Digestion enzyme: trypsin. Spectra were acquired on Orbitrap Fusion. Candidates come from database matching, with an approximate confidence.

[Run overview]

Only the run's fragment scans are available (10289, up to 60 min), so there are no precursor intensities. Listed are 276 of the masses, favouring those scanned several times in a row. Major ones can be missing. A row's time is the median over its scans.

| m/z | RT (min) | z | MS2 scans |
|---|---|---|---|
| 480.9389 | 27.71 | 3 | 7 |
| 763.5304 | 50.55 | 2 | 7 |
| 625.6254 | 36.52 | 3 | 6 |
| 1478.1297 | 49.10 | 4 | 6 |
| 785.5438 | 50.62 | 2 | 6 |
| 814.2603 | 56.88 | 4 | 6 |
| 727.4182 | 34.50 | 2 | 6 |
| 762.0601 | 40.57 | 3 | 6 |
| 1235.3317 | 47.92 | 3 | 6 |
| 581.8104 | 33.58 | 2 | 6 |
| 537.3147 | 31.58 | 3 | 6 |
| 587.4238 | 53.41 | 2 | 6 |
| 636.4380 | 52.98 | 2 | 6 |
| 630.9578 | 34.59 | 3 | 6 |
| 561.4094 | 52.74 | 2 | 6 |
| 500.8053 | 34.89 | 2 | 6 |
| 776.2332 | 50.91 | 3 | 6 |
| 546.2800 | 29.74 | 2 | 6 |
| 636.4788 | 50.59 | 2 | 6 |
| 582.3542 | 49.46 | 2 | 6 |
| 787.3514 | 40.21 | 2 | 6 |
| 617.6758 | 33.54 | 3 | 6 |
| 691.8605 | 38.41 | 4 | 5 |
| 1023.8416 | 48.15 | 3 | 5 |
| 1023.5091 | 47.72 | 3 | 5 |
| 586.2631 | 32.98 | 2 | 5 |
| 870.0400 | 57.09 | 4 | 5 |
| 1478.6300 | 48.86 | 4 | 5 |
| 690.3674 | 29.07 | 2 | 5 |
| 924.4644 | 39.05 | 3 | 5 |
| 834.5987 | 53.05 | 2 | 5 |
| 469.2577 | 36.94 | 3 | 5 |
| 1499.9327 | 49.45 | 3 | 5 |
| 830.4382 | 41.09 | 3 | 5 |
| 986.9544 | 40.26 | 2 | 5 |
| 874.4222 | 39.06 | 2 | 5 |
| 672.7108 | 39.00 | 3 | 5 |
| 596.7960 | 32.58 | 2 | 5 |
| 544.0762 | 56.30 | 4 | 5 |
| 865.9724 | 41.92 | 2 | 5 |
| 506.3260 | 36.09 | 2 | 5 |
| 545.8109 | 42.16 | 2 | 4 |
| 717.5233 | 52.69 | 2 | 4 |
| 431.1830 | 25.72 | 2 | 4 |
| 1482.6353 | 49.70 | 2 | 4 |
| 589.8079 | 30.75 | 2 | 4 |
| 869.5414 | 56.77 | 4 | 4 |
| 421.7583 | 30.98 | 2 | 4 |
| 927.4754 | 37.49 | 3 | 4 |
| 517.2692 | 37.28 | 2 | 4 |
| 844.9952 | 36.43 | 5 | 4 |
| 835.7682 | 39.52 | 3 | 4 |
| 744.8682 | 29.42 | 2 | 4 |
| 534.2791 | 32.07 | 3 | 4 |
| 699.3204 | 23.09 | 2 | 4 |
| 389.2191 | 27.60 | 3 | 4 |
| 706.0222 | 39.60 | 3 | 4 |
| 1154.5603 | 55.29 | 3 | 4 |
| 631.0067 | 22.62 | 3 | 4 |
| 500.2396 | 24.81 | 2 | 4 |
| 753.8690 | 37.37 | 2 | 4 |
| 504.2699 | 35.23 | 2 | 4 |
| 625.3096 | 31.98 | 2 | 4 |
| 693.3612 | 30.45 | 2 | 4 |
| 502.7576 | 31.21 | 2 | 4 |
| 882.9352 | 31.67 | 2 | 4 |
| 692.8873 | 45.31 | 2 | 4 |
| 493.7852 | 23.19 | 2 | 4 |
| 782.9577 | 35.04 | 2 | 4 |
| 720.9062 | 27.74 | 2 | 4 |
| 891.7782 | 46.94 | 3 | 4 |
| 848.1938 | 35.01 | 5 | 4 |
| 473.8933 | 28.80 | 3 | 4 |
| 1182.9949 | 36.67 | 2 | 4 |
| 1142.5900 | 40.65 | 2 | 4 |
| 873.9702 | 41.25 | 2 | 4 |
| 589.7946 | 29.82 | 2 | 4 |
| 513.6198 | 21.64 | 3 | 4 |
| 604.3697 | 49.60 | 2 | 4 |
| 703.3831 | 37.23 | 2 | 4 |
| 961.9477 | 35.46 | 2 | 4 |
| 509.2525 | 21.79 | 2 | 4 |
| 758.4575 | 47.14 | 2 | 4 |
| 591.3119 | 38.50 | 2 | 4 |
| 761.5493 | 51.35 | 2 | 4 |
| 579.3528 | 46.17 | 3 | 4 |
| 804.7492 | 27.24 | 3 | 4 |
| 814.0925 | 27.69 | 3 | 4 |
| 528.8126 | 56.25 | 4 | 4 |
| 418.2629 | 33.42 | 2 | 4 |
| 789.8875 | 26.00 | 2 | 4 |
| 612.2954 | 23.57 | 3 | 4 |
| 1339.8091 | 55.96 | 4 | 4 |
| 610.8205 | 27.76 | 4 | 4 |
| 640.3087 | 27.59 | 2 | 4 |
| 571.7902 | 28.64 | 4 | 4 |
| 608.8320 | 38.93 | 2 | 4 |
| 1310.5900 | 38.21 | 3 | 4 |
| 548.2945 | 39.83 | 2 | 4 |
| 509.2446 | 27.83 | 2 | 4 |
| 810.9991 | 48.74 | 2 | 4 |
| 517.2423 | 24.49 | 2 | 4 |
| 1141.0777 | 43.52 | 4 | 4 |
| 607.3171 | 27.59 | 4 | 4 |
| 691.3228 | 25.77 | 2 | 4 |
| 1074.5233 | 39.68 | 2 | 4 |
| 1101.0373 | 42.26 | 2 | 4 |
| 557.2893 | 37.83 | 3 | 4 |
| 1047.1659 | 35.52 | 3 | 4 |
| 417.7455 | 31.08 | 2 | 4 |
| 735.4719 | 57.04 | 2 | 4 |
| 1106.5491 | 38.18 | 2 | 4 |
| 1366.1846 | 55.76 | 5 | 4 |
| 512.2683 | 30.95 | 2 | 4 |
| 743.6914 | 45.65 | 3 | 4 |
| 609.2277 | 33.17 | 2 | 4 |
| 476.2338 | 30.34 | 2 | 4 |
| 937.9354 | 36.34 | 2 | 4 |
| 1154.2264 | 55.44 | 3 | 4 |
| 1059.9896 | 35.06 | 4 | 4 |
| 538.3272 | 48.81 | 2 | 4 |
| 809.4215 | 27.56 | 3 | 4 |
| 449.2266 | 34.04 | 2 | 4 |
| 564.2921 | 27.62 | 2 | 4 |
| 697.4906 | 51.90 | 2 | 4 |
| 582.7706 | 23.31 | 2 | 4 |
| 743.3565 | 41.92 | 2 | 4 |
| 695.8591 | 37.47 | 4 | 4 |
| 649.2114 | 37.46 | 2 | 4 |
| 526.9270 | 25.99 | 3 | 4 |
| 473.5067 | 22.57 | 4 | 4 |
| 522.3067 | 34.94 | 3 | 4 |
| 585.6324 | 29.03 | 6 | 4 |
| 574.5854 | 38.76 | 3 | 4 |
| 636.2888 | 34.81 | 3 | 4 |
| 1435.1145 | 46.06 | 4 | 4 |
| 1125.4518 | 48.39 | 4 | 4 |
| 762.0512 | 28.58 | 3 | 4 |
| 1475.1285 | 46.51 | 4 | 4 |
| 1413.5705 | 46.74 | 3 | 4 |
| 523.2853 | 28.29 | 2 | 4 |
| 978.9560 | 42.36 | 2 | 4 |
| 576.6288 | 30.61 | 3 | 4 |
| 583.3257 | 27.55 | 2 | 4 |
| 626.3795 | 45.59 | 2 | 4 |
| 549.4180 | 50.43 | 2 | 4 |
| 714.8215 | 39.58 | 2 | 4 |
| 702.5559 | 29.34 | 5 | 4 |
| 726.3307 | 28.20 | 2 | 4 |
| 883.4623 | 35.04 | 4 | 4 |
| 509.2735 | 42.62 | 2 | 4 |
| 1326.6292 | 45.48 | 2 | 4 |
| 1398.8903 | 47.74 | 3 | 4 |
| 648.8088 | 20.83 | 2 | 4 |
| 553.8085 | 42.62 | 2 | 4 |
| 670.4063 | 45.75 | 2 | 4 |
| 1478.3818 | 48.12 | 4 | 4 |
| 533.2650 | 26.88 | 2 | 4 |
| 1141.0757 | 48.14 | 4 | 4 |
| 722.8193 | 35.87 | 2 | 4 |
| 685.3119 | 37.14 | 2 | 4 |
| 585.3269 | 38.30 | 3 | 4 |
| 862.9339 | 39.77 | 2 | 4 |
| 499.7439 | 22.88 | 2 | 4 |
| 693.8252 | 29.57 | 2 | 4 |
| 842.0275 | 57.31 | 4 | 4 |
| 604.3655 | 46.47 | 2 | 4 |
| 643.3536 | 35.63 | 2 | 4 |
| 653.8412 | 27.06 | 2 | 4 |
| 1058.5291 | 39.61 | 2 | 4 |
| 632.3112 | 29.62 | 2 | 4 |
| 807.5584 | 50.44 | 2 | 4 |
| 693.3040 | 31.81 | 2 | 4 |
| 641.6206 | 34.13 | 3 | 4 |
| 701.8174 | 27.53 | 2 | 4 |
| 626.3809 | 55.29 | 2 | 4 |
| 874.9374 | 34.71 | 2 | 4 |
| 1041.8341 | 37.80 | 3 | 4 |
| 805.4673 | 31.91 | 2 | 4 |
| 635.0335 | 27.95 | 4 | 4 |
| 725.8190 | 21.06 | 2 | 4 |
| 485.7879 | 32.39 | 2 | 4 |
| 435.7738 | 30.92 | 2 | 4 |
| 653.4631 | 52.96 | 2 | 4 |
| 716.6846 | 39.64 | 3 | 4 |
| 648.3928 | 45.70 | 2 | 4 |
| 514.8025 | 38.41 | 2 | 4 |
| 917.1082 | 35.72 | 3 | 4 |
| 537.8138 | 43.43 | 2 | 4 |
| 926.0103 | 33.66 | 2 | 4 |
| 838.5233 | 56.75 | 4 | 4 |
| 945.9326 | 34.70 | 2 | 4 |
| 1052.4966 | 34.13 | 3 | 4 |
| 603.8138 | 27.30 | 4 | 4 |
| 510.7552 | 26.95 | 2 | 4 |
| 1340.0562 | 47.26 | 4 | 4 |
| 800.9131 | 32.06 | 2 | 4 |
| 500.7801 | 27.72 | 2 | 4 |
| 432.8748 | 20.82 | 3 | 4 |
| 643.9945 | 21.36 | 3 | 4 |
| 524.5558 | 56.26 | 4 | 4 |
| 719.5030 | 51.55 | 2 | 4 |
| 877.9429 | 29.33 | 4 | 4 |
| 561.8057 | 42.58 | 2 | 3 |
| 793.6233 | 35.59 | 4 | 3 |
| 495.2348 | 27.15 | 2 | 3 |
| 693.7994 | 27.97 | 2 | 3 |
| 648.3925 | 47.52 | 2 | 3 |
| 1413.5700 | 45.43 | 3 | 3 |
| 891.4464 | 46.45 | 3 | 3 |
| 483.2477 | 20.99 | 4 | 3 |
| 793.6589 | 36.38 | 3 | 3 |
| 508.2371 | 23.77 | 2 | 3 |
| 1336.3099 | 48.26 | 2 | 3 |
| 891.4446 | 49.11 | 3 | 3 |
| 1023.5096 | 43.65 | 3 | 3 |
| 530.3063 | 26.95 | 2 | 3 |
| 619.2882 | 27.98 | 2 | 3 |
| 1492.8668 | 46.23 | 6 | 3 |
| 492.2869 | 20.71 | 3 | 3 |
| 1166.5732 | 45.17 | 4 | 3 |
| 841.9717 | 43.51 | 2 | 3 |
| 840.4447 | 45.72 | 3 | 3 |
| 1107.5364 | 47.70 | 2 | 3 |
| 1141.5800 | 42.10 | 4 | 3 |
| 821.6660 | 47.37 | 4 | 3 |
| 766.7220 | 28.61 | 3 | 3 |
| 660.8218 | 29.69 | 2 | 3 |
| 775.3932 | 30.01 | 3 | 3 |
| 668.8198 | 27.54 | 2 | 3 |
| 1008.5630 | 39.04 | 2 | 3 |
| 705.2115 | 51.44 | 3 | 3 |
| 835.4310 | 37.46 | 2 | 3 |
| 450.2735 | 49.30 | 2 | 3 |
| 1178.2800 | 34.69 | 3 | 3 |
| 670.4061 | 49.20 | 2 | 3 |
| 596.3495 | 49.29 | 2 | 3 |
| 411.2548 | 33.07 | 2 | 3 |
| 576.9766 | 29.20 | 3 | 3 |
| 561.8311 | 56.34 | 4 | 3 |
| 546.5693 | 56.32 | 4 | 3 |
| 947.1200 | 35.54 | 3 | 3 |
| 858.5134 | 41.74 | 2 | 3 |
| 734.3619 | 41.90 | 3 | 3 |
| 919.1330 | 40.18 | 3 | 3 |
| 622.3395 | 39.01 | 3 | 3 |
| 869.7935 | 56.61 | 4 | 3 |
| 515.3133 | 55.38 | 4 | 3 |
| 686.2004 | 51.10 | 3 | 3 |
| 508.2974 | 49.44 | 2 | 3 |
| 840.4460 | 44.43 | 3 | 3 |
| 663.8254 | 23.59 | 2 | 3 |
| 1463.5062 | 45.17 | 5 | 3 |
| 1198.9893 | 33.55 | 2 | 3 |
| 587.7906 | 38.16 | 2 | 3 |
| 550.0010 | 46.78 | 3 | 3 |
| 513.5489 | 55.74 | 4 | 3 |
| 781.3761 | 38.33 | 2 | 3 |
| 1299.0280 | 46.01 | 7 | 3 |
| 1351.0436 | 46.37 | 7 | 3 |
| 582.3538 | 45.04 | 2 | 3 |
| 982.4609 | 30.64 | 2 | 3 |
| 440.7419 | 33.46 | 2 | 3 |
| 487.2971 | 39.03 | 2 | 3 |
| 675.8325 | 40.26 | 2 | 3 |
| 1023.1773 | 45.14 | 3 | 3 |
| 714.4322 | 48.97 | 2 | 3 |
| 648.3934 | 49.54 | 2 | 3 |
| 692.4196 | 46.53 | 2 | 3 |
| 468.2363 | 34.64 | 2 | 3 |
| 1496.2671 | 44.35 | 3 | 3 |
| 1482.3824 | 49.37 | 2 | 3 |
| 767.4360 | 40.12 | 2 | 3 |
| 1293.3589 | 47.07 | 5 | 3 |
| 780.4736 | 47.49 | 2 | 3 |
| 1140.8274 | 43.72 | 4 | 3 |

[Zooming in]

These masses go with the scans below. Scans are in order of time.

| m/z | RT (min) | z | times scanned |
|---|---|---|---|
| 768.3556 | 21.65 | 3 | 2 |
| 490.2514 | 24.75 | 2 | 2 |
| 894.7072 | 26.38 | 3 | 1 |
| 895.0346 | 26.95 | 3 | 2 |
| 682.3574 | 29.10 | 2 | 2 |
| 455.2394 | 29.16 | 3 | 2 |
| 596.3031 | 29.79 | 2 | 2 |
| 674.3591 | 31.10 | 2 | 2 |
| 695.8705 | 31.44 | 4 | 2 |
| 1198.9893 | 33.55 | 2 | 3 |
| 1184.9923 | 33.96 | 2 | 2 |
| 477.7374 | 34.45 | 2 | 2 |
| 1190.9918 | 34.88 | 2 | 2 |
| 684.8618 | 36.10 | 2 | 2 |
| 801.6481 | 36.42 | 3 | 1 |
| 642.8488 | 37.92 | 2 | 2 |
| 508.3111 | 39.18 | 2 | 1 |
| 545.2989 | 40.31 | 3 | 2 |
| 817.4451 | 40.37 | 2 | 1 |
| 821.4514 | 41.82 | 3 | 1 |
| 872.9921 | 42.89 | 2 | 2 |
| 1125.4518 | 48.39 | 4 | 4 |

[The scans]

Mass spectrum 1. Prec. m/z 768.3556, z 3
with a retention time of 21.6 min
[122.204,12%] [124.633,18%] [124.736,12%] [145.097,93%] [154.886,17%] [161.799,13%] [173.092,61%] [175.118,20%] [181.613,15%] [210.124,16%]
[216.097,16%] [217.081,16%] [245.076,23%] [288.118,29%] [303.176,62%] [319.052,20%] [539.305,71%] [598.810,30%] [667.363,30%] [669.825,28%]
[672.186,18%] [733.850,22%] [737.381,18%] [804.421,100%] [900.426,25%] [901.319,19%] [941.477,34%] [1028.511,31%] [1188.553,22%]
Match: TADESTNTQQAQSHHQHVGAR (99%)
Peak annotations: [(145.097, "a2+"), (173.092, "b2+"), (175.118, "y1+"), (216.097, "internal-TN"), (217.081, "internal-ES"), (245.076, "internal-DE"), (288.118, "b3+"), (303.176, "y3+"), (539.305, "y5+"), (667.363, "y6+"), (669.825, "y12-NH3++"), (733.850, "y13-NH3++"), (804.421, "y7+"), (900.426, "y16++"), (941.477, "y8+"), (1028.511, "y9+")]

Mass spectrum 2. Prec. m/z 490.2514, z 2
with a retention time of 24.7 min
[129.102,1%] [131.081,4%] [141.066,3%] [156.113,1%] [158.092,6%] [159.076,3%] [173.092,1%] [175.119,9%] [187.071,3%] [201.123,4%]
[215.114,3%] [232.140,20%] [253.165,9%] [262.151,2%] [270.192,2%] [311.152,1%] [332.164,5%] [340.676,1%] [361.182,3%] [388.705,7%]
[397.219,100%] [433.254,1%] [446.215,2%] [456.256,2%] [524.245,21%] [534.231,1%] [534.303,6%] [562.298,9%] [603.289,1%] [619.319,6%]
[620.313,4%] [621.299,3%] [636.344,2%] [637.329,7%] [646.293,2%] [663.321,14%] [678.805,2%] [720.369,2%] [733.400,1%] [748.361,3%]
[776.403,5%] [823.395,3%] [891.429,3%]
Match: ADIRYEGR (99%)
Peak annotations: [(158.092, "y1-NH3+"), (159.076, "a2+"), (175.119, "y1+"), (187.071, "b2+"), (215.114, "y2-NH3+"), (232.140, "y2+"), (270.192, "internal-IR"), (332.164, "y5-NH3++"), (340.676, "y5++"), (361.182, "y3+"), (388.705, "y6-NH3++"), (397.219, "y6++"), (433.254, "internal-IRY"), (446.215, "y7-NH3++"), (456.256, "b4+"), (524.245, "y4+"), (562.298, "internal-IRYE"), (619.319, "b5+"), (663.321, "y5-NH3+"), (720.369, "a6+"), (748.361, "b6+"), (776.403, "y6-NH3+"), (891.429, "y7-NH3+")]

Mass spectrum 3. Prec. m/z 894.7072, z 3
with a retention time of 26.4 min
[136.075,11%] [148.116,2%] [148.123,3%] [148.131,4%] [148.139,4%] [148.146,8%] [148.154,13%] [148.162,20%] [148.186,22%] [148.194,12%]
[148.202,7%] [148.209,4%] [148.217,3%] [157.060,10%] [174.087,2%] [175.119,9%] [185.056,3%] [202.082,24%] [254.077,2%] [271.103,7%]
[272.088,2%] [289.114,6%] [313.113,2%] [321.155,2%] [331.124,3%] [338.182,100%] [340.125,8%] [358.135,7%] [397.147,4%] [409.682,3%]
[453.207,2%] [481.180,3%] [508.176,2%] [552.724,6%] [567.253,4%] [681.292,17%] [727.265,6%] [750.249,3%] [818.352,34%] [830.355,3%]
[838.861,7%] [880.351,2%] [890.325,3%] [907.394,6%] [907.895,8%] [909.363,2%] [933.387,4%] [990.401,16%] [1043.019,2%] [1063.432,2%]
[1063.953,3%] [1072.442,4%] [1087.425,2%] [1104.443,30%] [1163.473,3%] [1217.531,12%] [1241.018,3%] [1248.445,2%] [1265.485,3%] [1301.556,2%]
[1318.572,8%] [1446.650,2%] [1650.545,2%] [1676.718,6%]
Match: SNSSYSNEHGSDVTLNGDHNNDYR (99%)
Peak annotations: [(136.075, "Y immonium"), (174.087, "a2+"), (175.119, "y1+"), (185.056, "b2-NH3+"), (202.082, "b2+"), (271.103, "b3-H2O+"), (272.088, "b3-NH3+"), (289.114, "b3+"), (313.113, "internal-SNE-H2O"), (321.155, "y2-NH3+"), (331.124, "internal-SNE"), (338.182, "y2+"), (358.135, "b4-H2O+"), (397.147, "internal-HGSD"), (409.682, "y6++"), (453.207, "y3+"), (481.180, "internal-DHNN"), (552.724, "y9++"), (567.253, "y4+"), (681.292, "y5+"), (818.352, "y6+"), (830.355, "y15-NH3++"), (838.861, "y15++"), (907.394, "y16++"), (907.895, "y16++ M+1"), (933.387, "y7+"), (990.401, "y8+"), (1063.432, "y19-H2O++"), (1063.953, "y19-NH3++"), (1072.442, "y19++"), (1087.425, "y9-NH3+"), (1104.443, "y9+"), (1217.531, "y10+"), (1241.018, "y22++"), (1248.445, "b12-NH3+"), (1301.556, "y11-NH3+"), (1318.572, "y11+"), (1676.718, "y15+")]

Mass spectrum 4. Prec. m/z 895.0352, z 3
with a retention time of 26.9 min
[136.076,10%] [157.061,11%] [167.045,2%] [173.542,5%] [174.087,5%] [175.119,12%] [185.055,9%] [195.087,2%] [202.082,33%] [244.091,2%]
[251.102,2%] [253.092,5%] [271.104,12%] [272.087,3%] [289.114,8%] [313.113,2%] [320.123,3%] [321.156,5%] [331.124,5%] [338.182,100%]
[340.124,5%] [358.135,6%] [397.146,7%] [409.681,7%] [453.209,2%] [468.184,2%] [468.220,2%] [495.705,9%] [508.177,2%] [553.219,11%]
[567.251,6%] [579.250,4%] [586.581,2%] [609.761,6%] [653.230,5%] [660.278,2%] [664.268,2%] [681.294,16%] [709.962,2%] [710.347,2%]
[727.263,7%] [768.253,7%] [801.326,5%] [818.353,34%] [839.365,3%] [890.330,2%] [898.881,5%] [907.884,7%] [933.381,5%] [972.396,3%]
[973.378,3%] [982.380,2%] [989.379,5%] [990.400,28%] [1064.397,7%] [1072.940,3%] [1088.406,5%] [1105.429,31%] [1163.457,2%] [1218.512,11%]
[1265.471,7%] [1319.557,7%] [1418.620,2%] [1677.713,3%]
Against scan 3, this peptide measures about 0.98 Da heavier. Recurring here: scan 3's y2+, y3+, y4+, y5+, y6+, y6++, y7+ and y8+. Shifted by that mass, divided by the ion's charge: scan 3's y9+ to 1105.429, y9++ to 553.219, y10+ to 1218.512, y11+ to 1319.557, y15+ to 1677.713.
Match: SNSSYSNEHGSDVTLN(+0.98)GDHNNDYR (99%)
Peak annotations: [(136.076, "Y immonium"), (174.087, "a2+"), (175.119, "y1+"), (185.055, "b2-NH3+"), (195.087, "internal-HG"), (202.082, "b2+"), (244.091, "internal-NE"), (251.102, "internal-SY"), (253.092, "internal-DH"), (271.104, "b3-H2O+"), (272.087, "b3-NH3+"), (289.114, "b3+"), (313.113, "internal-SNE-H2O"), (321.156, "y2-NH3+"), (331.124, "internal-SNE"), (338.182, "y2+"), (358.135, "b4-H2O+"), (397.146, "internal-HGSD"), (409.681, "y6++"), (453.209, "y3+"), (468.184, "internal-SNEH"), (495.705, "y8++"), (553.219, "y9++"), (567.251, "y4+"), (609.761, "y10++"), (660.278, "y11++"), (664.268, "y5-NH3+"), (681.294, "y5+"), (801.326, "y6-NH3+"), (818.353, "y6+"), (839.365, "y15++"), (898.881, "y16-H2O++"), (907.884, "y16++"), (933.381, "y7+"), (973.378, "y8-NH3+"), (990.400, "y8+"), (1072.940, "y19++"), (1088.406, "y9-NH3+"), (1105.429, "y9+"), (1218.512, "y10+"), (1265.471, "b12+"), (1319.557, "y11+"), (1418.620, "y12+"), (1677.713, "y15+")]

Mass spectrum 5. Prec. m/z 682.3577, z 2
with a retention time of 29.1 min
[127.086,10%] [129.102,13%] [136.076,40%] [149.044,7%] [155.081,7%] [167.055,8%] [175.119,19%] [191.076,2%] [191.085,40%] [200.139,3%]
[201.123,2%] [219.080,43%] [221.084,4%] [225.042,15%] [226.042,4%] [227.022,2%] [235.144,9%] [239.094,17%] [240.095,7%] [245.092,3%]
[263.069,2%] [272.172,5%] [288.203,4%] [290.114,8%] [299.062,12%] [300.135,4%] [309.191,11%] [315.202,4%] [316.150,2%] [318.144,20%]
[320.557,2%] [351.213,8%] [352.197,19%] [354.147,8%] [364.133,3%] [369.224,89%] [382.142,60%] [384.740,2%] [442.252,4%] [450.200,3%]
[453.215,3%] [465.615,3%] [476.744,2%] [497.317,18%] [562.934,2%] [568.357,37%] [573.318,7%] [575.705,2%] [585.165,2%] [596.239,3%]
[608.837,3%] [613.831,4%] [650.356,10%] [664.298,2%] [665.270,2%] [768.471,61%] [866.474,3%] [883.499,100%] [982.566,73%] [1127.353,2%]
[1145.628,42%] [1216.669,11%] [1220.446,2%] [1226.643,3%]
Match: M(+15.99)AYVDSIAKPPR (99%)
Peak annotations: [(136.076, "Y immonium"), (155.081, "b2-CH4SO+"), (175.119, "y1+"), (191.085, "a2+"), (200.139, "internal-AK"), (201.123, "internal-SI"), (219.080, "b2+"), (272.172, "y2+"), (316.150, "internal-DSI"), (318.144, "b3-CH4SO+"), (351.213, "y3-H2O+"), (352.197, "y3-NH3+"), (354.147, "a3+"), (364.133, "b3-H2O+"), (369.224, "y3+"), (382.142, "b3+"), (384.740, "y7++"), (442.252, "y8++"), (497.317, "y4+"), (568.357, "y5+"), (573.318, "y10++"), (596.239, "b5+"), (608.837, "y11++"), (650.356, "precursor-CH4SO++"), (768.471, "y7+"), (866.474, "y8-NH3+"), (883.499, "y8+"), (982.566, "y9+"), (1145.628, "y10+"), (1216.669, "y11+")]

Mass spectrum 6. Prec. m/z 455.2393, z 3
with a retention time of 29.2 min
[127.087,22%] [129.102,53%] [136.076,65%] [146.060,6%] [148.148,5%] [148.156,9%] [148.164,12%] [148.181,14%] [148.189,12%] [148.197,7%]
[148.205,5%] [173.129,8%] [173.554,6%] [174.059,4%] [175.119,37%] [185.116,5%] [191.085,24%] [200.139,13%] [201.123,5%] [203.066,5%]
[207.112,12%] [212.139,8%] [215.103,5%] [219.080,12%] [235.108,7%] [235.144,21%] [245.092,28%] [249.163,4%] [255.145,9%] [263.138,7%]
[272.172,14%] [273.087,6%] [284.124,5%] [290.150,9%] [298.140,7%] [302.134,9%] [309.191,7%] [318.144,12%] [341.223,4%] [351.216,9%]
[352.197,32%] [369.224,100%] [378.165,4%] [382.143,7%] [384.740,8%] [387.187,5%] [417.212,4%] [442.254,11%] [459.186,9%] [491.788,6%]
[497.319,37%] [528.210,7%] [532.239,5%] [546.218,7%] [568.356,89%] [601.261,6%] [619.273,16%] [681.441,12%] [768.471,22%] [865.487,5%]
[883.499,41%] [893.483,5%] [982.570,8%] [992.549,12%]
The same neutral mass as scan 5, at another charge and at about the same time. The peaks in common include that scan's y3+, y4+, y5+, y7+, y7++, y8+, y8++ and y9+.
Match: M(+15.99)AYVDSIAKPPR (99%)
Peak annotations: [(136.076, "Y immonium"), (173.129, "internal-SI-CO"), (175.119, "y1+"), (185.116, "y3++"), (191.085, "a2+"), (200.139, "internal-AK"), (201.123, "internal-SI"), (203.066, "internal-DS"), (207.112, "internal-AY-CO"), (215.103, "internal-VD"), (219.080, "b2+"), (235.108, "internal-AY"), (235.144, "internal-YV-CO"), (249.163, "y4++"), (255.145, "y2-NH3+"), (263.138, "internal-YV"), (272.172, "y2+"), (284.124, "internal-VDS-H2O"), (302.134, "internal-VDS"), (318.144, "b3-CH4SO+"), (341.223, "y6++"), (351.216, "y3-H2O+"), (352.197, "y3-NH3+"), (369.224, "y3+"), (378.165, "internal-YVD"), (382.143, "b3+"), (384.740, "y7++"), (387.187, "internal-DSIA"), (417.212, "b4-CH4SO+"), (442.254, "y8++"), (491.788, "y9++"), (497.319, "y4+"), (532.239, "b5-CH4SO+"), (568.356, "y5+"), (619.273, "b6-CH4SO+"), (681.441, "y6+"), (768.471, "y7+"), (865.487, "y8-H2O+"), (883.499, "y8+"), (982.570, "y9+")]

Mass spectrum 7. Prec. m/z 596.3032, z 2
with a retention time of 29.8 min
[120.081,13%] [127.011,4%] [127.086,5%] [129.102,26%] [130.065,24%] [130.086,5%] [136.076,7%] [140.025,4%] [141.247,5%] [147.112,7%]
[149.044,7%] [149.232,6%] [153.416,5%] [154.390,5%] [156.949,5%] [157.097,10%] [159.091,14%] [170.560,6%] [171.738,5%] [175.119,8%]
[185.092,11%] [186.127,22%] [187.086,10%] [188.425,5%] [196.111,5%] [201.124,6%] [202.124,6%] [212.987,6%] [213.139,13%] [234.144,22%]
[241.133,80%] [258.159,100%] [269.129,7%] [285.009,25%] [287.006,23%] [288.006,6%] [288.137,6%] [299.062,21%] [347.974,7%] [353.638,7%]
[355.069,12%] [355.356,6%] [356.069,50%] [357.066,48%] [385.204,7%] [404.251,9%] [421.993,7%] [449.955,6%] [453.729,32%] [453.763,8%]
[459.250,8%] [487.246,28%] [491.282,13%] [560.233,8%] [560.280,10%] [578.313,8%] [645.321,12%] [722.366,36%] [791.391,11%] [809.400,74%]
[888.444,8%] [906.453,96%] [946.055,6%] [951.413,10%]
Match: WVPSGSSSGLSK (99%)
Peak annotations: [(129.102, "y1-H2O+"), (130.086, "y1-NH3+"), (147.112, "y1+"), (157.097, "internal-PS-CO"), (159.091, "W immonium"), (185.092, "internal-PS"), (201.124, "internal-LS"), (234.144, "y2+"), (258.159, "a2+"), (404.251, "y4+"), (453.729, "y10++"), (491.282, "y5+"), (578.313, "y6+"), (722.366, "y8+"), (791.391, "y9-H2O+"), (809.400, "y9+"), (888.444, "y10-H2O+"), (906.453, "y10+")]

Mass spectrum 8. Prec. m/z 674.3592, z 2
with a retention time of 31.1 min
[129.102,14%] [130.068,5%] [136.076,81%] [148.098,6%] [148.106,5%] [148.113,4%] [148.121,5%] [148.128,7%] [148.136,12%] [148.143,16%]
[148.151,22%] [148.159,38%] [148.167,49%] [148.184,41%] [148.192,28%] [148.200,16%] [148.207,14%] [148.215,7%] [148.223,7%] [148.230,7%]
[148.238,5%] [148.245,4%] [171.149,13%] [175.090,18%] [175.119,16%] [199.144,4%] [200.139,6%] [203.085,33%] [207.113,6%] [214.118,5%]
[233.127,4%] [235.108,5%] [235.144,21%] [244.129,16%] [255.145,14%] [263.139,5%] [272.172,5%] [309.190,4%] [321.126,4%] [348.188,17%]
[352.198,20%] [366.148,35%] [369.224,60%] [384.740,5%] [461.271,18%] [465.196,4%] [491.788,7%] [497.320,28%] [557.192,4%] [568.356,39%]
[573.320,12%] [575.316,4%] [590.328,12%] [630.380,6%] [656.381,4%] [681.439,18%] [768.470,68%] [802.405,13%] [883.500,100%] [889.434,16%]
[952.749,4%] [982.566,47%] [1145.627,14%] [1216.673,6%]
Against scan 6, this peptide measures about 15.99 Da lighter. Shared peaks include scan 6's y4+, y5+, y6+, y7+, y7++, y8+, y9+ and y9++. Moved by the same mass: scan 6's b2+ to 203.085, b3+ to 366.148.
Match: MAYVDSIAKPPR (99%)
Peak annotations: [(136.076, "Y immonium"), (175.090, "a2+"), (175.119, "y1+"), (200.139, "internal-AK"), (203.085, "b2+"), (207.113, "internal-AY-CO"), (235.108, "internal-AY"), (235.144, "internal-YV-CO"), (255.145, "y2-NH3+"), (263.139, "internal-YV"), (272.172, "y2+"), (352.198, "y3-NH3+"), (366.148, "b3+"), (369.224, "y3+"), (384.740, "y7++"), (465.196, "internal-YVDS"), (491.788, "y9++"), (497.320, "y4+"), (568.356, "y5+"), (573.320, "y10++"), (681.439, "y6+"), (768.470, "y7+"), (883.500, "y8+"), (982.566, "y9+"), (1145.627, "y10+"), (1216.673, "y11+")]

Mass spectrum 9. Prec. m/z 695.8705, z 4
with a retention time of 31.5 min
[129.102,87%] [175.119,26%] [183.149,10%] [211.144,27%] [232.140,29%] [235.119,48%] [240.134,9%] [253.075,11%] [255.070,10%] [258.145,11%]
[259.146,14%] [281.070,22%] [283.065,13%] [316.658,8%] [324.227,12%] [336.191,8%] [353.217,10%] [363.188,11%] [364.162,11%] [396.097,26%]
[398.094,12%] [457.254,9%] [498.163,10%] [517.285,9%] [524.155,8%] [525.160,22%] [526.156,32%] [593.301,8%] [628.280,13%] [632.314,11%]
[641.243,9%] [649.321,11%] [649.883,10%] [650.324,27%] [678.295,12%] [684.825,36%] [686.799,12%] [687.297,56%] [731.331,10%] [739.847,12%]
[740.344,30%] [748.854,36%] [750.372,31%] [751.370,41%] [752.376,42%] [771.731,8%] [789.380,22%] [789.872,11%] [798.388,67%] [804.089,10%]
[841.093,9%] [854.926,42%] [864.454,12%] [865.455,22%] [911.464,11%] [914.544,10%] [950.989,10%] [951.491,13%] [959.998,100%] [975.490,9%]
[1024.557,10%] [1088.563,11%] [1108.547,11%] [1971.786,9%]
Match: KLEPHEKPLLVQLNWHADDREGR (98%)
Peak annotations: [(175.119, "y1+"), (183.149, "internal-PL-CO"), (211.144, "internal-PL"), (232.140, "y2+"), (235.119, "internal-PH"), (240.134, "internal-EK-H2O"), (258.145, "internal-EK"), (259.146, "y4++"), (316.658, "y5++"), (324.227, "internal-PLL"), (353.217, "b3-H2O+"), (364.162, "internal-EPH"), (517.285, "y4+"), (628.280, "y10++"), (632.314, "y5+"), (684.825, "y11++"), (739.847, "y12-H2O++"), (740.344, "y12-NH3++"), (748.854, "y12++"), (771.731, "y19+++"), (789.380, "y13-H2O++"), (789.872, "y13-NH3++"), (798.388, "y13++"), (804.089, "y20+++"), (854.926, "y14++"), (911.464, "y15++"), (950.989, "y16-H2O++"), (951.491, "y16-NH3++"), (959.998, "y16++"), (1088.563, "y18++")]

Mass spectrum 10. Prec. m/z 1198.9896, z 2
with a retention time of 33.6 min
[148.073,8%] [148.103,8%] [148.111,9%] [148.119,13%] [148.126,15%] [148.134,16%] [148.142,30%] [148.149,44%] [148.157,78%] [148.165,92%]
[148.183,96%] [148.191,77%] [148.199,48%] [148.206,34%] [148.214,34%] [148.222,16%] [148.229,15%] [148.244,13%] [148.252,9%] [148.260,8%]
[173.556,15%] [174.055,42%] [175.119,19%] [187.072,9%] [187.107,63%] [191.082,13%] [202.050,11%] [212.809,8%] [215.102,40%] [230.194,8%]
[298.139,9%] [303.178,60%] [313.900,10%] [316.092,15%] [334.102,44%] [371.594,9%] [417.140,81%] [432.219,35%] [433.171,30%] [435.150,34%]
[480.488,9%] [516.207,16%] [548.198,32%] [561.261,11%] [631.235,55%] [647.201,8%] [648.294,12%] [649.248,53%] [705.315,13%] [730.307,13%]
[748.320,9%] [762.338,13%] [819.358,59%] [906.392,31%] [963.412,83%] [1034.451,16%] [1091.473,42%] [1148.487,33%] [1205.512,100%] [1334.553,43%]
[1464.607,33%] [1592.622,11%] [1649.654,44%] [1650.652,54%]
Match: DVW(+31.99)DTVGEEEGGGAGSGGGSEEGAR (90%)
Peak annotations: [(175.119, "y1+"), (187.072, "internal-GE"), (187.107, "a2+"), (215.102, "b2+"), (303.178, "y3+"), (334.102, "internal-W(+31.99)D"), (417.140, "internal-W(+31.99)DT-H2O"), (432.219, "y4+"), (433.171, "b3+"), (435.150, "internal-W(+31.99)DT"), (548.198, "b4+"), (561.261, "y5+"), (631.235, "b5-H2O+"), (648.294, "y6+"), (649.248, "b5+"), (705.315, "y7+"), (730.307, "b6-H2O+"), (748.320, "b6+"), (762.338, "y8+"), (819.358, "y9+"), (906.392, "y10+"), (963.412, "y11+"), (1034.451, "y12+"), (1091.473, "y13+"), (1148.487, "y14+"), (1205.512, "y15+"), (1334.553, "y16+"), (1649.654, "y19+"), (1650.652, "y19+ M+1")]

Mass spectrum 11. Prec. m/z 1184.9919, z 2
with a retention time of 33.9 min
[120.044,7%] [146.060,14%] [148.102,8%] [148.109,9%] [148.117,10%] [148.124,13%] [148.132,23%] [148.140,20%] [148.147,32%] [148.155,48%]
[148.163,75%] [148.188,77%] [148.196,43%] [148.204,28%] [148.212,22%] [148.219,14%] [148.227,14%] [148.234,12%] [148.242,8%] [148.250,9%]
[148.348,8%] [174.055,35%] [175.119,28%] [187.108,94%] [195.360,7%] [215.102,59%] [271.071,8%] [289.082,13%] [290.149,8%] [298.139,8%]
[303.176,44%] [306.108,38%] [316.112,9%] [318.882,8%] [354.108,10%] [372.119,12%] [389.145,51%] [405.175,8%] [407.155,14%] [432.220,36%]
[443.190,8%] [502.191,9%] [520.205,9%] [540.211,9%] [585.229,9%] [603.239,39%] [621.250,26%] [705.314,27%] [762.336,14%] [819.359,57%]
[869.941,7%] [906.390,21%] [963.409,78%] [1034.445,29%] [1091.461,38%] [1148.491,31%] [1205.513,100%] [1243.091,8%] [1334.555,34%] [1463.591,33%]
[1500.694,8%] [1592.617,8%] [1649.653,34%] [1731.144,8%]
Compared with scan 10, this peptide measures about 28.00 Da lighter. The peaks in common include scan 10's y9+, y11+, y12+, y13+, y14+, y15+, y16+ and y19+. Shifted by that mass: scan 10's b3+ to 405.175, b4+ to 520.205, b5+ to 621.250.
Match: DVW(+3.99)DTVGEEEGGGAGSGGGSEEGAR (90%)
Peak annotations: [(175.119, "y1+"), (187.108, "a2+"), (215.102, "b2+"), (290.149, "internal-VW(+3.99)"), (303.176, "y3+"), (306.108, "internal-W(+3.99)D"), (316.112, "internal-GEE"), (389.145, "internal-W(+3.99)DT-H2O"), (405.175, "b3+"), (407.155, "internal-W(+3.99)DT"), (432.220, "y4+"), (502.191, "b4-H2O+"), (520.205, "b4+"), (603.239, "b5-H2O+"), (621.250, "b5+"), (705.314, "y7+"), (762.336, "y8+"), (819.359, "y9+"), (906.390, "b8+"), (963.409, "y11+"), (1034.445, "y12+"), (1091.461, "y13+"), (1148.491, "y14+"), (1205.513, "y15+"), (1334.555, "y16+"), (1463.591, "b15+"), (1649.653, "y19+")]

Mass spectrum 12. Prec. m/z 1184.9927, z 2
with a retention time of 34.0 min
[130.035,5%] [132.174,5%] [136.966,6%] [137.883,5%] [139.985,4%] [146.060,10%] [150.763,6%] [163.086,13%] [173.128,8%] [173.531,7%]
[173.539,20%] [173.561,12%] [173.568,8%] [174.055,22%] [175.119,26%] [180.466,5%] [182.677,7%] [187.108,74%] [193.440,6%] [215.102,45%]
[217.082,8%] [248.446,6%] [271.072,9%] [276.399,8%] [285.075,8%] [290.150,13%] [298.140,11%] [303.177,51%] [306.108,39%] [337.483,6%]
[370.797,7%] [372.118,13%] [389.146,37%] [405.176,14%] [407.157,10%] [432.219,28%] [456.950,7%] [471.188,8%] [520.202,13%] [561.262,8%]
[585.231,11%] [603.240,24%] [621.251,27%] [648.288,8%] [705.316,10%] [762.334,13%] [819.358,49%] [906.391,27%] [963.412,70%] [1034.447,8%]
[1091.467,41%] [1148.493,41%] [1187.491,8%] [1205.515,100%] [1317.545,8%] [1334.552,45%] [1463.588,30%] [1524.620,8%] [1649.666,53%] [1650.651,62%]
Same precursor as scan 11 and at about the same time. Shared peaks include that scan's y9+, y11+, y12+, y13+, y14+, y15+, y16+ and y19+.
Match: DVW(+3.99)DTVGEEEGGGAGSGGGSEEGAR (90%)
Peak annotations: [(175.119, "y1+"), (187.108, "a2+"), (215.102, "b2+"), (217.082, "internal-DT"), (290.150, "internal-VW(+3.99)"), (303.177, "y3+"), (306.108, "internal-W(+3.99)D"), (389.146, "internal-W(+3.99)DT-H2O"), (405.176, "b3+"), (407.157, "internal-W(+3.99)DT"), (432.219, "y4+"), (520.202, "b4+"), (561.262, "y5+"), (603.240, "b5-H2O+"), (621.251, "b5+"), (648.288, "y6+"), (705.316, "y7+"), (762.334, "y8+"), (819.358, "y9+"), (906.391, "b8+"), (963.412, "y11+"), (1034.447, "y12+"), (1091.467, "y13+"), (1148.493, "y14+"), (1205.515, "y15+"), (1334.552, "y16+"), (1463.588, "b15+"), (1649.666, "y19+")]

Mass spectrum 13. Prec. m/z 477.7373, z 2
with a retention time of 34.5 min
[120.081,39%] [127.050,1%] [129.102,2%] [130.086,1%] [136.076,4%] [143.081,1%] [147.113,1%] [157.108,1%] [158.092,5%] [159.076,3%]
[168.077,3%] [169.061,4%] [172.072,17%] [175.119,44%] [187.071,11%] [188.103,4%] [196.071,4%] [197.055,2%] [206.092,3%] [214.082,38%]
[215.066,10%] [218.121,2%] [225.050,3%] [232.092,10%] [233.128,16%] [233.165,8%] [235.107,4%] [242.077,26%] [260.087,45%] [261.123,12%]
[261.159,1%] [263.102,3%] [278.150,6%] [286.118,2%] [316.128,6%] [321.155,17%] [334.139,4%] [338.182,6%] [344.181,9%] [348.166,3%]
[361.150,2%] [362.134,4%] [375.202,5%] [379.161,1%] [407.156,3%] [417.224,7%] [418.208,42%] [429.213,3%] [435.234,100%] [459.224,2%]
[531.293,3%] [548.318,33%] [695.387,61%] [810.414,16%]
Match: none found

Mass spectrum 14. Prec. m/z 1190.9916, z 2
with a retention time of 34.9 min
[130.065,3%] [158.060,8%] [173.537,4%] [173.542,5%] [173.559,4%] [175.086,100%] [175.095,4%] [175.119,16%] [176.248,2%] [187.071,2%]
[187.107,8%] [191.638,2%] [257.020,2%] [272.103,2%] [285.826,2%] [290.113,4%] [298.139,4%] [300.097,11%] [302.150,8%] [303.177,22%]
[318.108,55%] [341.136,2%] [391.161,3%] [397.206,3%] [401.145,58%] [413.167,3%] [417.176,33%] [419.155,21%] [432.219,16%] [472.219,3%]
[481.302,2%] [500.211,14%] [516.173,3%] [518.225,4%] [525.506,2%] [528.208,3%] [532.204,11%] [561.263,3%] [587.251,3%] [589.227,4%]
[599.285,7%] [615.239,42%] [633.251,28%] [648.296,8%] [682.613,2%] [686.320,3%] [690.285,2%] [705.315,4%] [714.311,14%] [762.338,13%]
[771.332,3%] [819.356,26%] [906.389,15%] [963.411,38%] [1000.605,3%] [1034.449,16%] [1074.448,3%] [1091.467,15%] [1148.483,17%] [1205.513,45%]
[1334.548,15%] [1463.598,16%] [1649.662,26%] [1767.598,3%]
Compared with scan 12, this peptide measures about 12.00 Da heavier. Recurring here: scan 12's y9+, y11+, y12+, y13+, y14+, y15+, y16+ and y19+. Moved by the same mass: scan 12's b3+ to 417.176, b4+ to 532.204, b5+ to 633.251.
Match: DVW(+15.99)DTVGEEEGGGAGSGGGSEEGAR (70%)
Peak annotations: [(175.119, "y1+"), (187.071, "internal-GE"), (187.107, "a2+"), (290.113, "internal-W(+15.99)D-CO"), (302.150, "internal-VW(+15.99)"), (303.177, "y3+"), (318.108, "internal-W(+15.99)D"), (401.145, "internal-W(+15.99)DT-H2O"), (417.176, "b3+"), (419.155, "internal-W(+15.99)DT"), (432.219, "y4+"), (518.225, "internal-VW(+15.99)DT"), (532.204, "b4+"), (561.263, "y5+"), (615.239, "b5-H2O+"), (633.251, "b5+"), (648.296, "y6+"), (705.315, "y7+"), (714.311, "b6-H2O+"), (762.338, "y8+"), (771.332, "b7-H2O+"), (819.356, "y9+"), (906.389, "y10+"), (963.411, "y11+"), (1034.449, "y12+"), (1074.448, "y13-NH3+"), (1091.467, "y13+"), (1148.483, "y14+"), (1205.513, "y15+"), (1334.548, "y16+"), (1463.598, "y17+"), (1649.662, "y19+")]

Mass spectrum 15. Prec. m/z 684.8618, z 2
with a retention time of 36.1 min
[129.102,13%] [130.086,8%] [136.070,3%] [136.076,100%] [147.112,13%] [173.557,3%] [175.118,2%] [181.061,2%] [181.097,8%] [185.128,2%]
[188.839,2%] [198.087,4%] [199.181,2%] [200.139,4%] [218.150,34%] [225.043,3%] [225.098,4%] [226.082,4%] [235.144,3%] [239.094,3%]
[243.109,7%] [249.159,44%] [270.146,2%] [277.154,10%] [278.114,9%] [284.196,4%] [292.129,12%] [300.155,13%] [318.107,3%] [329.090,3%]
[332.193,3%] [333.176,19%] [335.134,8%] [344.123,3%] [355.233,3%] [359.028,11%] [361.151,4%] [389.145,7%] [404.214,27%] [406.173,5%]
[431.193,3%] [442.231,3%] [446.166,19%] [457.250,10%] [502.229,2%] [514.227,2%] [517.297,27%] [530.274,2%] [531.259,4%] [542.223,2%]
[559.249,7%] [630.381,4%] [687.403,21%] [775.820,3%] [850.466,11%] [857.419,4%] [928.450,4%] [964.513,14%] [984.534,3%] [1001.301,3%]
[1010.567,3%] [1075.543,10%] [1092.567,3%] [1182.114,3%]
Match: LYQNYGILADAK (99%)
Peak annotations: [(129.102, "y1-H2O+"), (130.086, "y1-NH3+"), (136.076, "Y immonium"), (147.112, "y1+"), (185.128, "internal-LA"), (200.139, "y2-H2O+"), (218.150, "y2+"), (243.109, "internal-QN"), (249.159, "a2+"), (277.154, "b2+"), (278.114, "internal-NY"), (284.196, "internal-GIL"), (292.129, "internal-YQ"), (300.155, "internal-LAD"), (333.176, "y3+"), (335.134, "internal-NYG"), (355.233, "internal-GILA"), (404.214, "y4+"), (406.173, "internal-YQN"), (502.229, "b4-NH3+"), (517.297, "y5+"), (630.381, "y6+"), (687.403, "y7+"), (850.466, "y8+"), (964.513, "y9+"), (1075.543, "y10-NH3+"), (1092.567, "y10+")]

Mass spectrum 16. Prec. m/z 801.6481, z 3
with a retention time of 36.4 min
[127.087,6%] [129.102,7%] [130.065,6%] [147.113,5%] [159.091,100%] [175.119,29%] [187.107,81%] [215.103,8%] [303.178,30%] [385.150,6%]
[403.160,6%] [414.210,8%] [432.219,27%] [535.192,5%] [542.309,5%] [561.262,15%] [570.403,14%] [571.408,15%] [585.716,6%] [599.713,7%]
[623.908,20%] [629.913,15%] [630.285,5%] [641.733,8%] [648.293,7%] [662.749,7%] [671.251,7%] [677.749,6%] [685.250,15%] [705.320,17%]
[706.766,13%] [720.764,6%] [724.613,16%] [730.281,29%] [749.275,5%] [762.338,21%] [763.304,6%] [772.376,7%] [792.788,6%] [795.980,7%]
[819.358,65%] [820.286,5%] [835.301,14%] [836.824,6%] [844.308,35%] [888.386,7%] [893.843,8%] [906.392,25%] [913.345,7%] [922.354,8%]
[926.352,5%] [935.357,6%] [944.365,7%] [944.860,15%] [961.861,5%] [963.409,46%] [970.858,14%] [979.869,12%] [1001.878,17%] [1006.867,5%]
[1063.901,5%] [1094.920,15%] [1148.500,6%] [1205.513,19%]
Against scan 10, this peptide measures about 5.96 Da heavier. Shared peaks include that scan's y6+, y7+, y8+, y9+, y10+, y11+, y14+ and y15+.
Match: DVWDTVGEEEGGGAGSGGGSEEGAR with a calcium ion in place of two protons (+37.947 Da) (unlocalised) (90%)
Peak annotations: [(159.091, "W immonium"), (175.119, "y1+"), (187.107, "a2+"), (215.103, "b2+"), (303.178, "y3+"), (385.150, "internal-WDT-H2O"), (403.160, "internal-WDT"), (414.210, "y4-H2O+"), (432.219, "y4+"), (561.262, "y5+"), (630.285, "y6-H2O+"), (648.293, "y6+"), (705.320, "y7+"), (730.281, "y23+++"), (762.338, "y8+"), (763.304, "y24+++"), (819.358, "y9+"), (835.301, "y19-H2O++"), (844.308, "y19++"), (888.386, "y10-H2O+"), (893.843, "y20++"), (906.392, "y10+"), (935.357, "y21-H2O++"), (944.365, "y21++"), (944.860, "y21++ M+1"), (963.409, "y11+"), (1001.878, "y22++"), (1094.920, "y23++"), (1148.500, "y14+"), (1205.513, "y15+")]

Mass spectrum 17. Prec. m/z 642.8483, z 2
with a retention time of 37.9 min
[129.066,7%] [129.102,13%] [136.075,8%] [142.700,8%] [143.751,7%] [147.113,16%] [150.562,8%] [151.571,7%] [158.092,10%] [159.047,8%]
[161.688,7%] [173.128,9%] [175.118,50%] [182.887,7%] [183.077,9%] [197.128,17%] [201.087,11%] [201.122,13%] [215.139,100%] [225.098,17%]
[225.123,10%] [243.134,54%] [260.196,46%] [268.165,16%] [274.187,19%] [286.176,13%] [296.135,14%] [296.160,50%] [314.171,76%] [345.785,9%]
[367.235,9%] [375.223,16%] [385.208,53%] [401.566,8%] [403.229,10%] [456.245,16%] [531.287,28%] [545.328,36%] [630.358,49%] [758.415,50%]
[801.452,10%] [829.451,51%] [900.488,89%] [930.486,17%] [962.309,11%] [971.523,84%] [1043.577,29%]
Match: (+42.01)-ASLAAAQVQEVR (50%) or (+42.01)-ASIAAAQVQEVR (50%)
Peak annotations (top candidate): [(158.092, "y1-NH3+"), (173.128, "internal-SL-CO"), (175.118, "y1+"), (183.077, "b2-H2O+"), (201.087, "b2+"), (201.122, "internal-SL"), (274.187, "y2+"), (286.176, "a3+"), (296.160, "b3-H2O+"), (314.171, "b3+"), (385.208, "b4+"), (403.229, "y3+"), (456.245, "b5+"), (531.287, "y4+"), (630.358, "y5+"), (758.415, "y6+"), (829.451, "y7+"), (900.488, "y8+"), (971.523, "y9+")]

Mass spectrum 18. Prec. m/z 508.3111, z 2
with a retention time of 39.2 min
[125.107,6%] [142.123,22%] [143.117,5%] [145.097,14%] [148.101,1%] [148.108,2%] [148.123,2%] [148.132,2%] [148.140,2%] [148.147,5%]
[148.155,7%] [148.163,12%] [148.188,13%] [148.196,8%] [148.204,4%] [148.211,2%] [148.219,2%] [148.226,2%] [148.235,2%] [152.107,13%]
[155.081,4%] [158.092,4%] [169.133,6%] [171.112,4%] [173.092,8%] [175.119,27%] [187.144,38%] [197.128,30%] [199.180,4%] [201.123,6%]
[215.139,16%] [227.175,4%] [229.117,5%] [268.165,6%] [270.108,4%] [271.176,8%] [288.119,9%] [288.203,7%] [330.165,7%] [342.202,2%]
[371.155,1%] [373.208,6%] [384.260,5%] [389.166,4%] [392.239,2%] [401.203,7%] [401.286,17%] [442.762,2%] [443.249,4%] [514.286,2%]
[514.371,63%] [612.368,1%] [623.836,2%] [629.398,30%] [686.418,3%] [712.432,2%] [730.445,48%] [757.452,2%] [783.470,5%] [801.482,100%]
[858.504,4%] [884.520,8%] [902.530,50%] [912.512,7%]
Match: LTATDLLLR (99%)
Peak annotations: [(145.097, "internal-TA-CO"), (155.081, "internal-TA-H2O"), (158.092, "y1-NH3+"), (173.092, "internal-TA"), (175.119, "y1+"), (187.144, "a2+"), (197.128, "b2-H2O+"), (199.180, "internal-LL-CO"), (201.123, "internal-DL-CO"), (215.139, "b2+"), (227.175, "internal-LL"), (229.117, "internal-DL"), (268.165, "b3-H2O+"), (270.108, "internal-ATD-H2O"), (271.176, "y2-NH3+"), (288.119, "internal-ATD"), (288.203, "y2+"), (330.165, "internal-TDL"), (342.202, "internal-DLL"), (384.260, "y3-NH3+"), (389.166, "internal-TATD"), (392.239, "y7-H2O++"), (401.203, "internal-ATDL"), (401.286, "y3+"), (442.762, "y8-H2O++"), (443.249, "internal-TDLL"), (514.371, "y4+"), (612.368, "y5-NH3+"), (629.398, "y5+"), (712.432, "y6-H2O+"), (730.445, "y6+"), (783.470, "y7-H2O+"), (801.482, "y7+"), (884.520, "y8-H2O+"), (902.530, "y8+")]

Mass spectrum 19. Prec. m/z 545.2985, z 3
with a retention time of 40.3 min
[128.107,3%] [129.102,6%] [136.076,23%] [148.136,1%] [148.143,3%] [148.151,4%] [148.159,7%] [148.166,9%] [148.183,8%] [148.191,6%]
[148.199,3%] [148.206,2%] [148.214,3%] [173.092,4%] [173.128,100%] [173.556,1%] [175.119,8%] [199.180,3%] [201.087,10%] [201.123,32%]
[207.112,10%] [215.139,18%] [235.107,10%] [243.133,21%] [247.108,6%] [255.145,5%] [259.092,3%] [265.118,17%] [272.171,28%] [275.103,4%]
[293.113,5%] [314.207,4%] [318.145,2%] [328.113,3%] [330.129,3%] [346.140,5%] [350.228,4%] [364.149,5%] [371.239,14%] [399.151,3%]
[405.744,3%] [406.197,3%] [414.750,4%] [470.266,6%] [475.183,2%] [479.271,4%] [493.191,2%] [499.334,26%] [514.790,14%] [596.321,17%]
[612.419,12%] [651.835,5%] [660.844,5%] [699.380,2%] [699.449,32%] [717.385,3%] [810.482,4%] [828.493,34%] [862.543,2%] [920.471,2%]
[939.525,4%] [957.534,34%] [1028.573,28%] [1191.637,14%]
Match: SLLEYAEESIKVPR (99%)
Peak annotations: [(136.076, "Y immonium"), (173.092, "internal-AE-CO"), (173.128, "a2+"), (175.119, "y1+"), (201.087, "internal-AE"), (201.123, "b2+"), (207.112, "internal-YA-CO"), (215.139, "internal-LE-CO"), (235.107, "internal-YA"), (243.133, "internal-LE"), (255.145, "y2-NH3+"), (259.092, "internal-EE"), (265.118, "internal-EY-CO"), (272.171, "y2+"), (275.103, "internal-EY-H2O"), (293.113, "internal-EY"), (314.207, "b3+"), (330.129, "internal-AEE"), (346.140, "internal-EYA-H2O"), (350.228, "y6++"), (364.149, "internal-EYA"), (371.239, "y3+"), (405.744, "y7-H2O++"), (406.197, "internal-LEY"), (414.750, "y7++"), (470.266, "y8-H2O++"), (479.271, "y8++"), (493.191, "internal-EYAE"), (499.334, "y4+"), (514.790, "y9++"), (596.321, "y10++"), (612.419, "y5+"), (651.835, "y11-H2O++"), (660.844, "y11++"), (699.449, "y6+"), (717.385, "y12++"), (810.482, "y7-H2O+"), (828.493, "y7+"), (939.525, "y8-H2O+"), (957.534, "y8+"), (1028.573, "y9+"), (1191.637, "y10+")]

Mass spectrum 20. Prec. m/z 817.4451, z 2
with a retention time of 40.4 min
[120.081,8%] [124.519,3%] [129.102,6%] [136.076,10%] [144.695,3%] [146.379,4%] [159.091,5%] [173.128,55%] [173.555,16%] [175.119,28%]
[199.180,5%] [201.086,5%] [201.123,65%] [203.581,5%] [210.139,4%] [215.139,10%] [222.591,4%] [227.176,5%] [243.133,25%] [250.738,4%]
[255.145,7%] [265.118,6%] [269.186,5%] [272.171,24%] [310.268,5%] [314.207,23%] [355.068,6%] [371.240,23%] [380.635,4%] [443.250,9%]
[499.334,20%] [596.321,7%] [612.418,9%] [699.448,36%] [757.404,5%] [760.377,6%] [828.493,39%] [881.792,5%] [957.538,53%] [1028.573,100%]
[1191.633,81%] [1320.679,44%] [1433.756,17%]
Same neutral mass as scan 19, at another charge and at about the same time. The peaks in common include scan 19's y4+, y5+, y6+, y7+, y8+, y9+, y10+ and y10++.
Match: SLLEYAEESIKVPR (99%)
Peak annotations: [(136.076, "Y immonium"), (173.128, "a2+"), (175.119, "y1+"), (199.180, "internal-LL-CO"), (201.086, "internal-AE"), (201.123, "b2+"), (215.139, "internal-LE-CO"), (227.176, "internal-LL"), (243.133, "internal-LE"), (255.145, "y2-NH3+"), (272.171, "y2+"), (314.207, "b3+"), (371.240, "y3+"), (443.250, "b4+"), (499.334, "y4+"), (596.321, "y10++"), (612.418, "y5+"), (699.448, "y6+"), (828.493, "y7+"), (957.538, "y8+"), (1028.573, "y9+"), (1191.633, "y10+"), (1320.679, "y11+"), (1433.756, "y12+")]

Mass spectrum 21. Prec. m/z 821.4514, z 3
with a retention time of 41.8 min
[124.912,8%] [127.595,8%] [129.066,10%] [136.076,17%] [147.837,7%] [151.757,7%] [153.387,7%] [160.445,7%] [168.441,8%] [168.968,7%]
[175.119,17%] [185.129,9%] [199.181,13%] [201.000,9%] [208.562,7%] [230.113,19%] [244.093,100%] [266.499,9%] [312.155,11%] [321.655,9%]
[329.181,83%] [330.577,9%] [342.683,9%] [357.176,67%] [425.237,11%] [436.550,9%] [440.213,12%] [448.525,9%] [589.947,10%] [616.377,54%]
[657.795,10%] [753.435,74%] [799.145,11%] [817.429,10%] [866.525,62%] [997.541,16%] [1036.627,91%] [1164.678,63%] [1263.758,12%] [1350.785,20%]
Match: AGDLITQLNGESVQGLLHTQVLR (99%)
Peak annotations: [(129.066, "b2+"), (175.119, "y1+"), (230.113, "internal-TQ"), (244.093, "b3+"), (329.181, "a4+"), (357.176, "b4+"), (616.377, "y5+"), (753.435, "y6+"), (817.429, "y15-NH3++"), (866.525, "y7+"), (1036.627, "y9+"), (1164.678, "y10+"), (1263.758, "y11+"), (1350.785, "y12+")]

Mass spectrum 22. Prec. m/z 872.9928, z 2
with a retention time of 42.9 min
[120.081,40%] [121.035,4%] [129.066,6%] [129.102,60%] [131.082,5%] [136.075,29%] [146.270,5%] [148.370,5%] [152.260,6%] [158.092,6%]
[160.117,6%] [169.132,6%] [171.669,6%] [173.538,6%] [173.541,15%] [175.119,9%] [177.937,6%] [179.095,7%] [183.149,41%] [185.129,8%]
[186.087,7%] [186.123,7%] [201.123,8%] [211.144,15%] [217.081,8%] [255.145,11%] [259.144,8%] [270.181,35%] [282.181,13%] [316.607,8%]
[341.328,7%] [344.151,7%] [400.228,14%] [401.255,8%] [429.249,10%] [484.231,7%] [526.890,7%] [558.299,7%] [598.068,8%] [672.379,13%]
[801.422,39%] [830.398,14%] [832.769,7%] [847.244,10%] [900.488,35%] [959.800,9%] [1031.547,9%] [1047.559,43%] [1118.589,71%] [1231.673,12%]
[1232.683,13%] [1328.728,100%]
Match: VGIFPIAFVELNQAAR (99%)
Peak annotations: [(120.081, "F immonium"), (129.102, "a2+"), (158.092, "y1-NH3+"), (175.119, "y1+"), (183.149, "internal-PI-CO"), (185.129, "internal-IA"), (211.144, "internal-PI"), (270.181, "b3+"), (282.181, "internal-PIA"), (429.249, "internal-FPIA"), (672.379, "y6+"), (801.422, "y7+"), (900.488, "y8+"), (1047.559, "y9+"), (1118.589, "y10+"), (1231.673, "y11+"), (1232.683, "y11+ M+1"), (1328.728, "y12+")]

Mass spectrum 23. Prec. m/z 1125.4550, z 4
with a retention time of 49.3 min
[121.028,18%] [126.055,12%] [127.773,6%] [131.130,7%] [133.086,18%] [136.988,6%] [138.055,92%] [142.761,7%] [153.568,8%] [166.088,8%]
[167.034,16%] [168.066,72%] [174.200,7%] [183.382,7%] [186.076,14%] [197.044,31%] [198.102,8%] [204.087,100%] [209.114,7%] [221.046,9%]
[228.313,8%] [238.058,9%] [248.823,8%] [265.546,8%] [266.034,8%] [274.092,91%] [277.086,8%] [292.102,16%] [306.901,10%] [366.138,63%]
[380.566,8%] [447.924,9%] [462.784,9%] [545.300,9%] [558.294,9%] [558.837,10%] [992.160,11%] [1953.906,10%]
Match: unidentified

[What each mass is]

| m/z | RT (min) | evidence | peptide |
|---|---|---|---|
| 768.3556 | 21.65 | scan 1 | TADESTNTQQAQSHHQHVGAR |
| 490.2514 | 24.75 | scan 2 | ADIRYEGR |
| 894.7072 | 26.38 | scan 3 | SNSSYSNEHGSDVTLNGDHNNDYR |
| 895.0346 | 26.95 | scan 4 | SNSSYSNEHGSDVTLN(+0.98)GDHNNDYR |
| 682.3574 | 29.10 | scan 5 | M(+15.99)AYVDSIAKPPR |
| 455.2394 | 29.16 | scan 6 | M(+15.99)AYVDSIAKPPR |
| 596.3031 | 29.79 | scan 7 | WVPSGSSSGLSK |
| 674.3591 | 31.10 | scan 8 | MAYVDSIAKPPR |
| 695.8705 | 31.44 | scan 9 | KLEPHEKPLLVQLNWHADDREGR |
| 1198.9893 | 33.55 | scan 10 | DVW(+31.99)DTVGEEEGGGAGSGGGSEEGAR |
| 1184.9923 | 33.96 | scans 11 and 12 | DVW(+3.99)DTVGEEEGGGAGSGGGSEEGAR |
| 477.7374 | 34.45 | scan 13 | no label |
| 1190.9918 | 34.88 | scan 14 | DVW(+15.99)DTVGEEEGGGAGSGGGSEEGAR (uncertain) |
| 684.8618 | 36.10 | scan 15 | LYQNYGILADAK |
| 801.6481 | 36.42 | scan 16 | DVWDTVGEEEGGGAGSGGGSEEGAR, carrying a calcium ion in place of two protons (+37.947 Da) at an undetermined site |
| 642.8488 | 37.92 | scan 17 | (+42.01)-ASLAAAQVQEVR (I or L uncertain) |
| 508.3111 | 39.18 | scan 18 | LTATDLLLR |
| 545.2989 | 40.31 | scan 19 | SLLEYAEESIKVPR |
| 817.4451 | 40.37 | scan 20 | SLLEYAEESIKVPR |
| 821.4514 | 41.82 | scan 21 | AGDLITQLNGESVQGLLHTQVLR |
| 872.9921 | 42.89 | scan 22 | VGIFPIAFVELNQAAR |
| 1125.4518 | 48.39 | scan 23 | no label |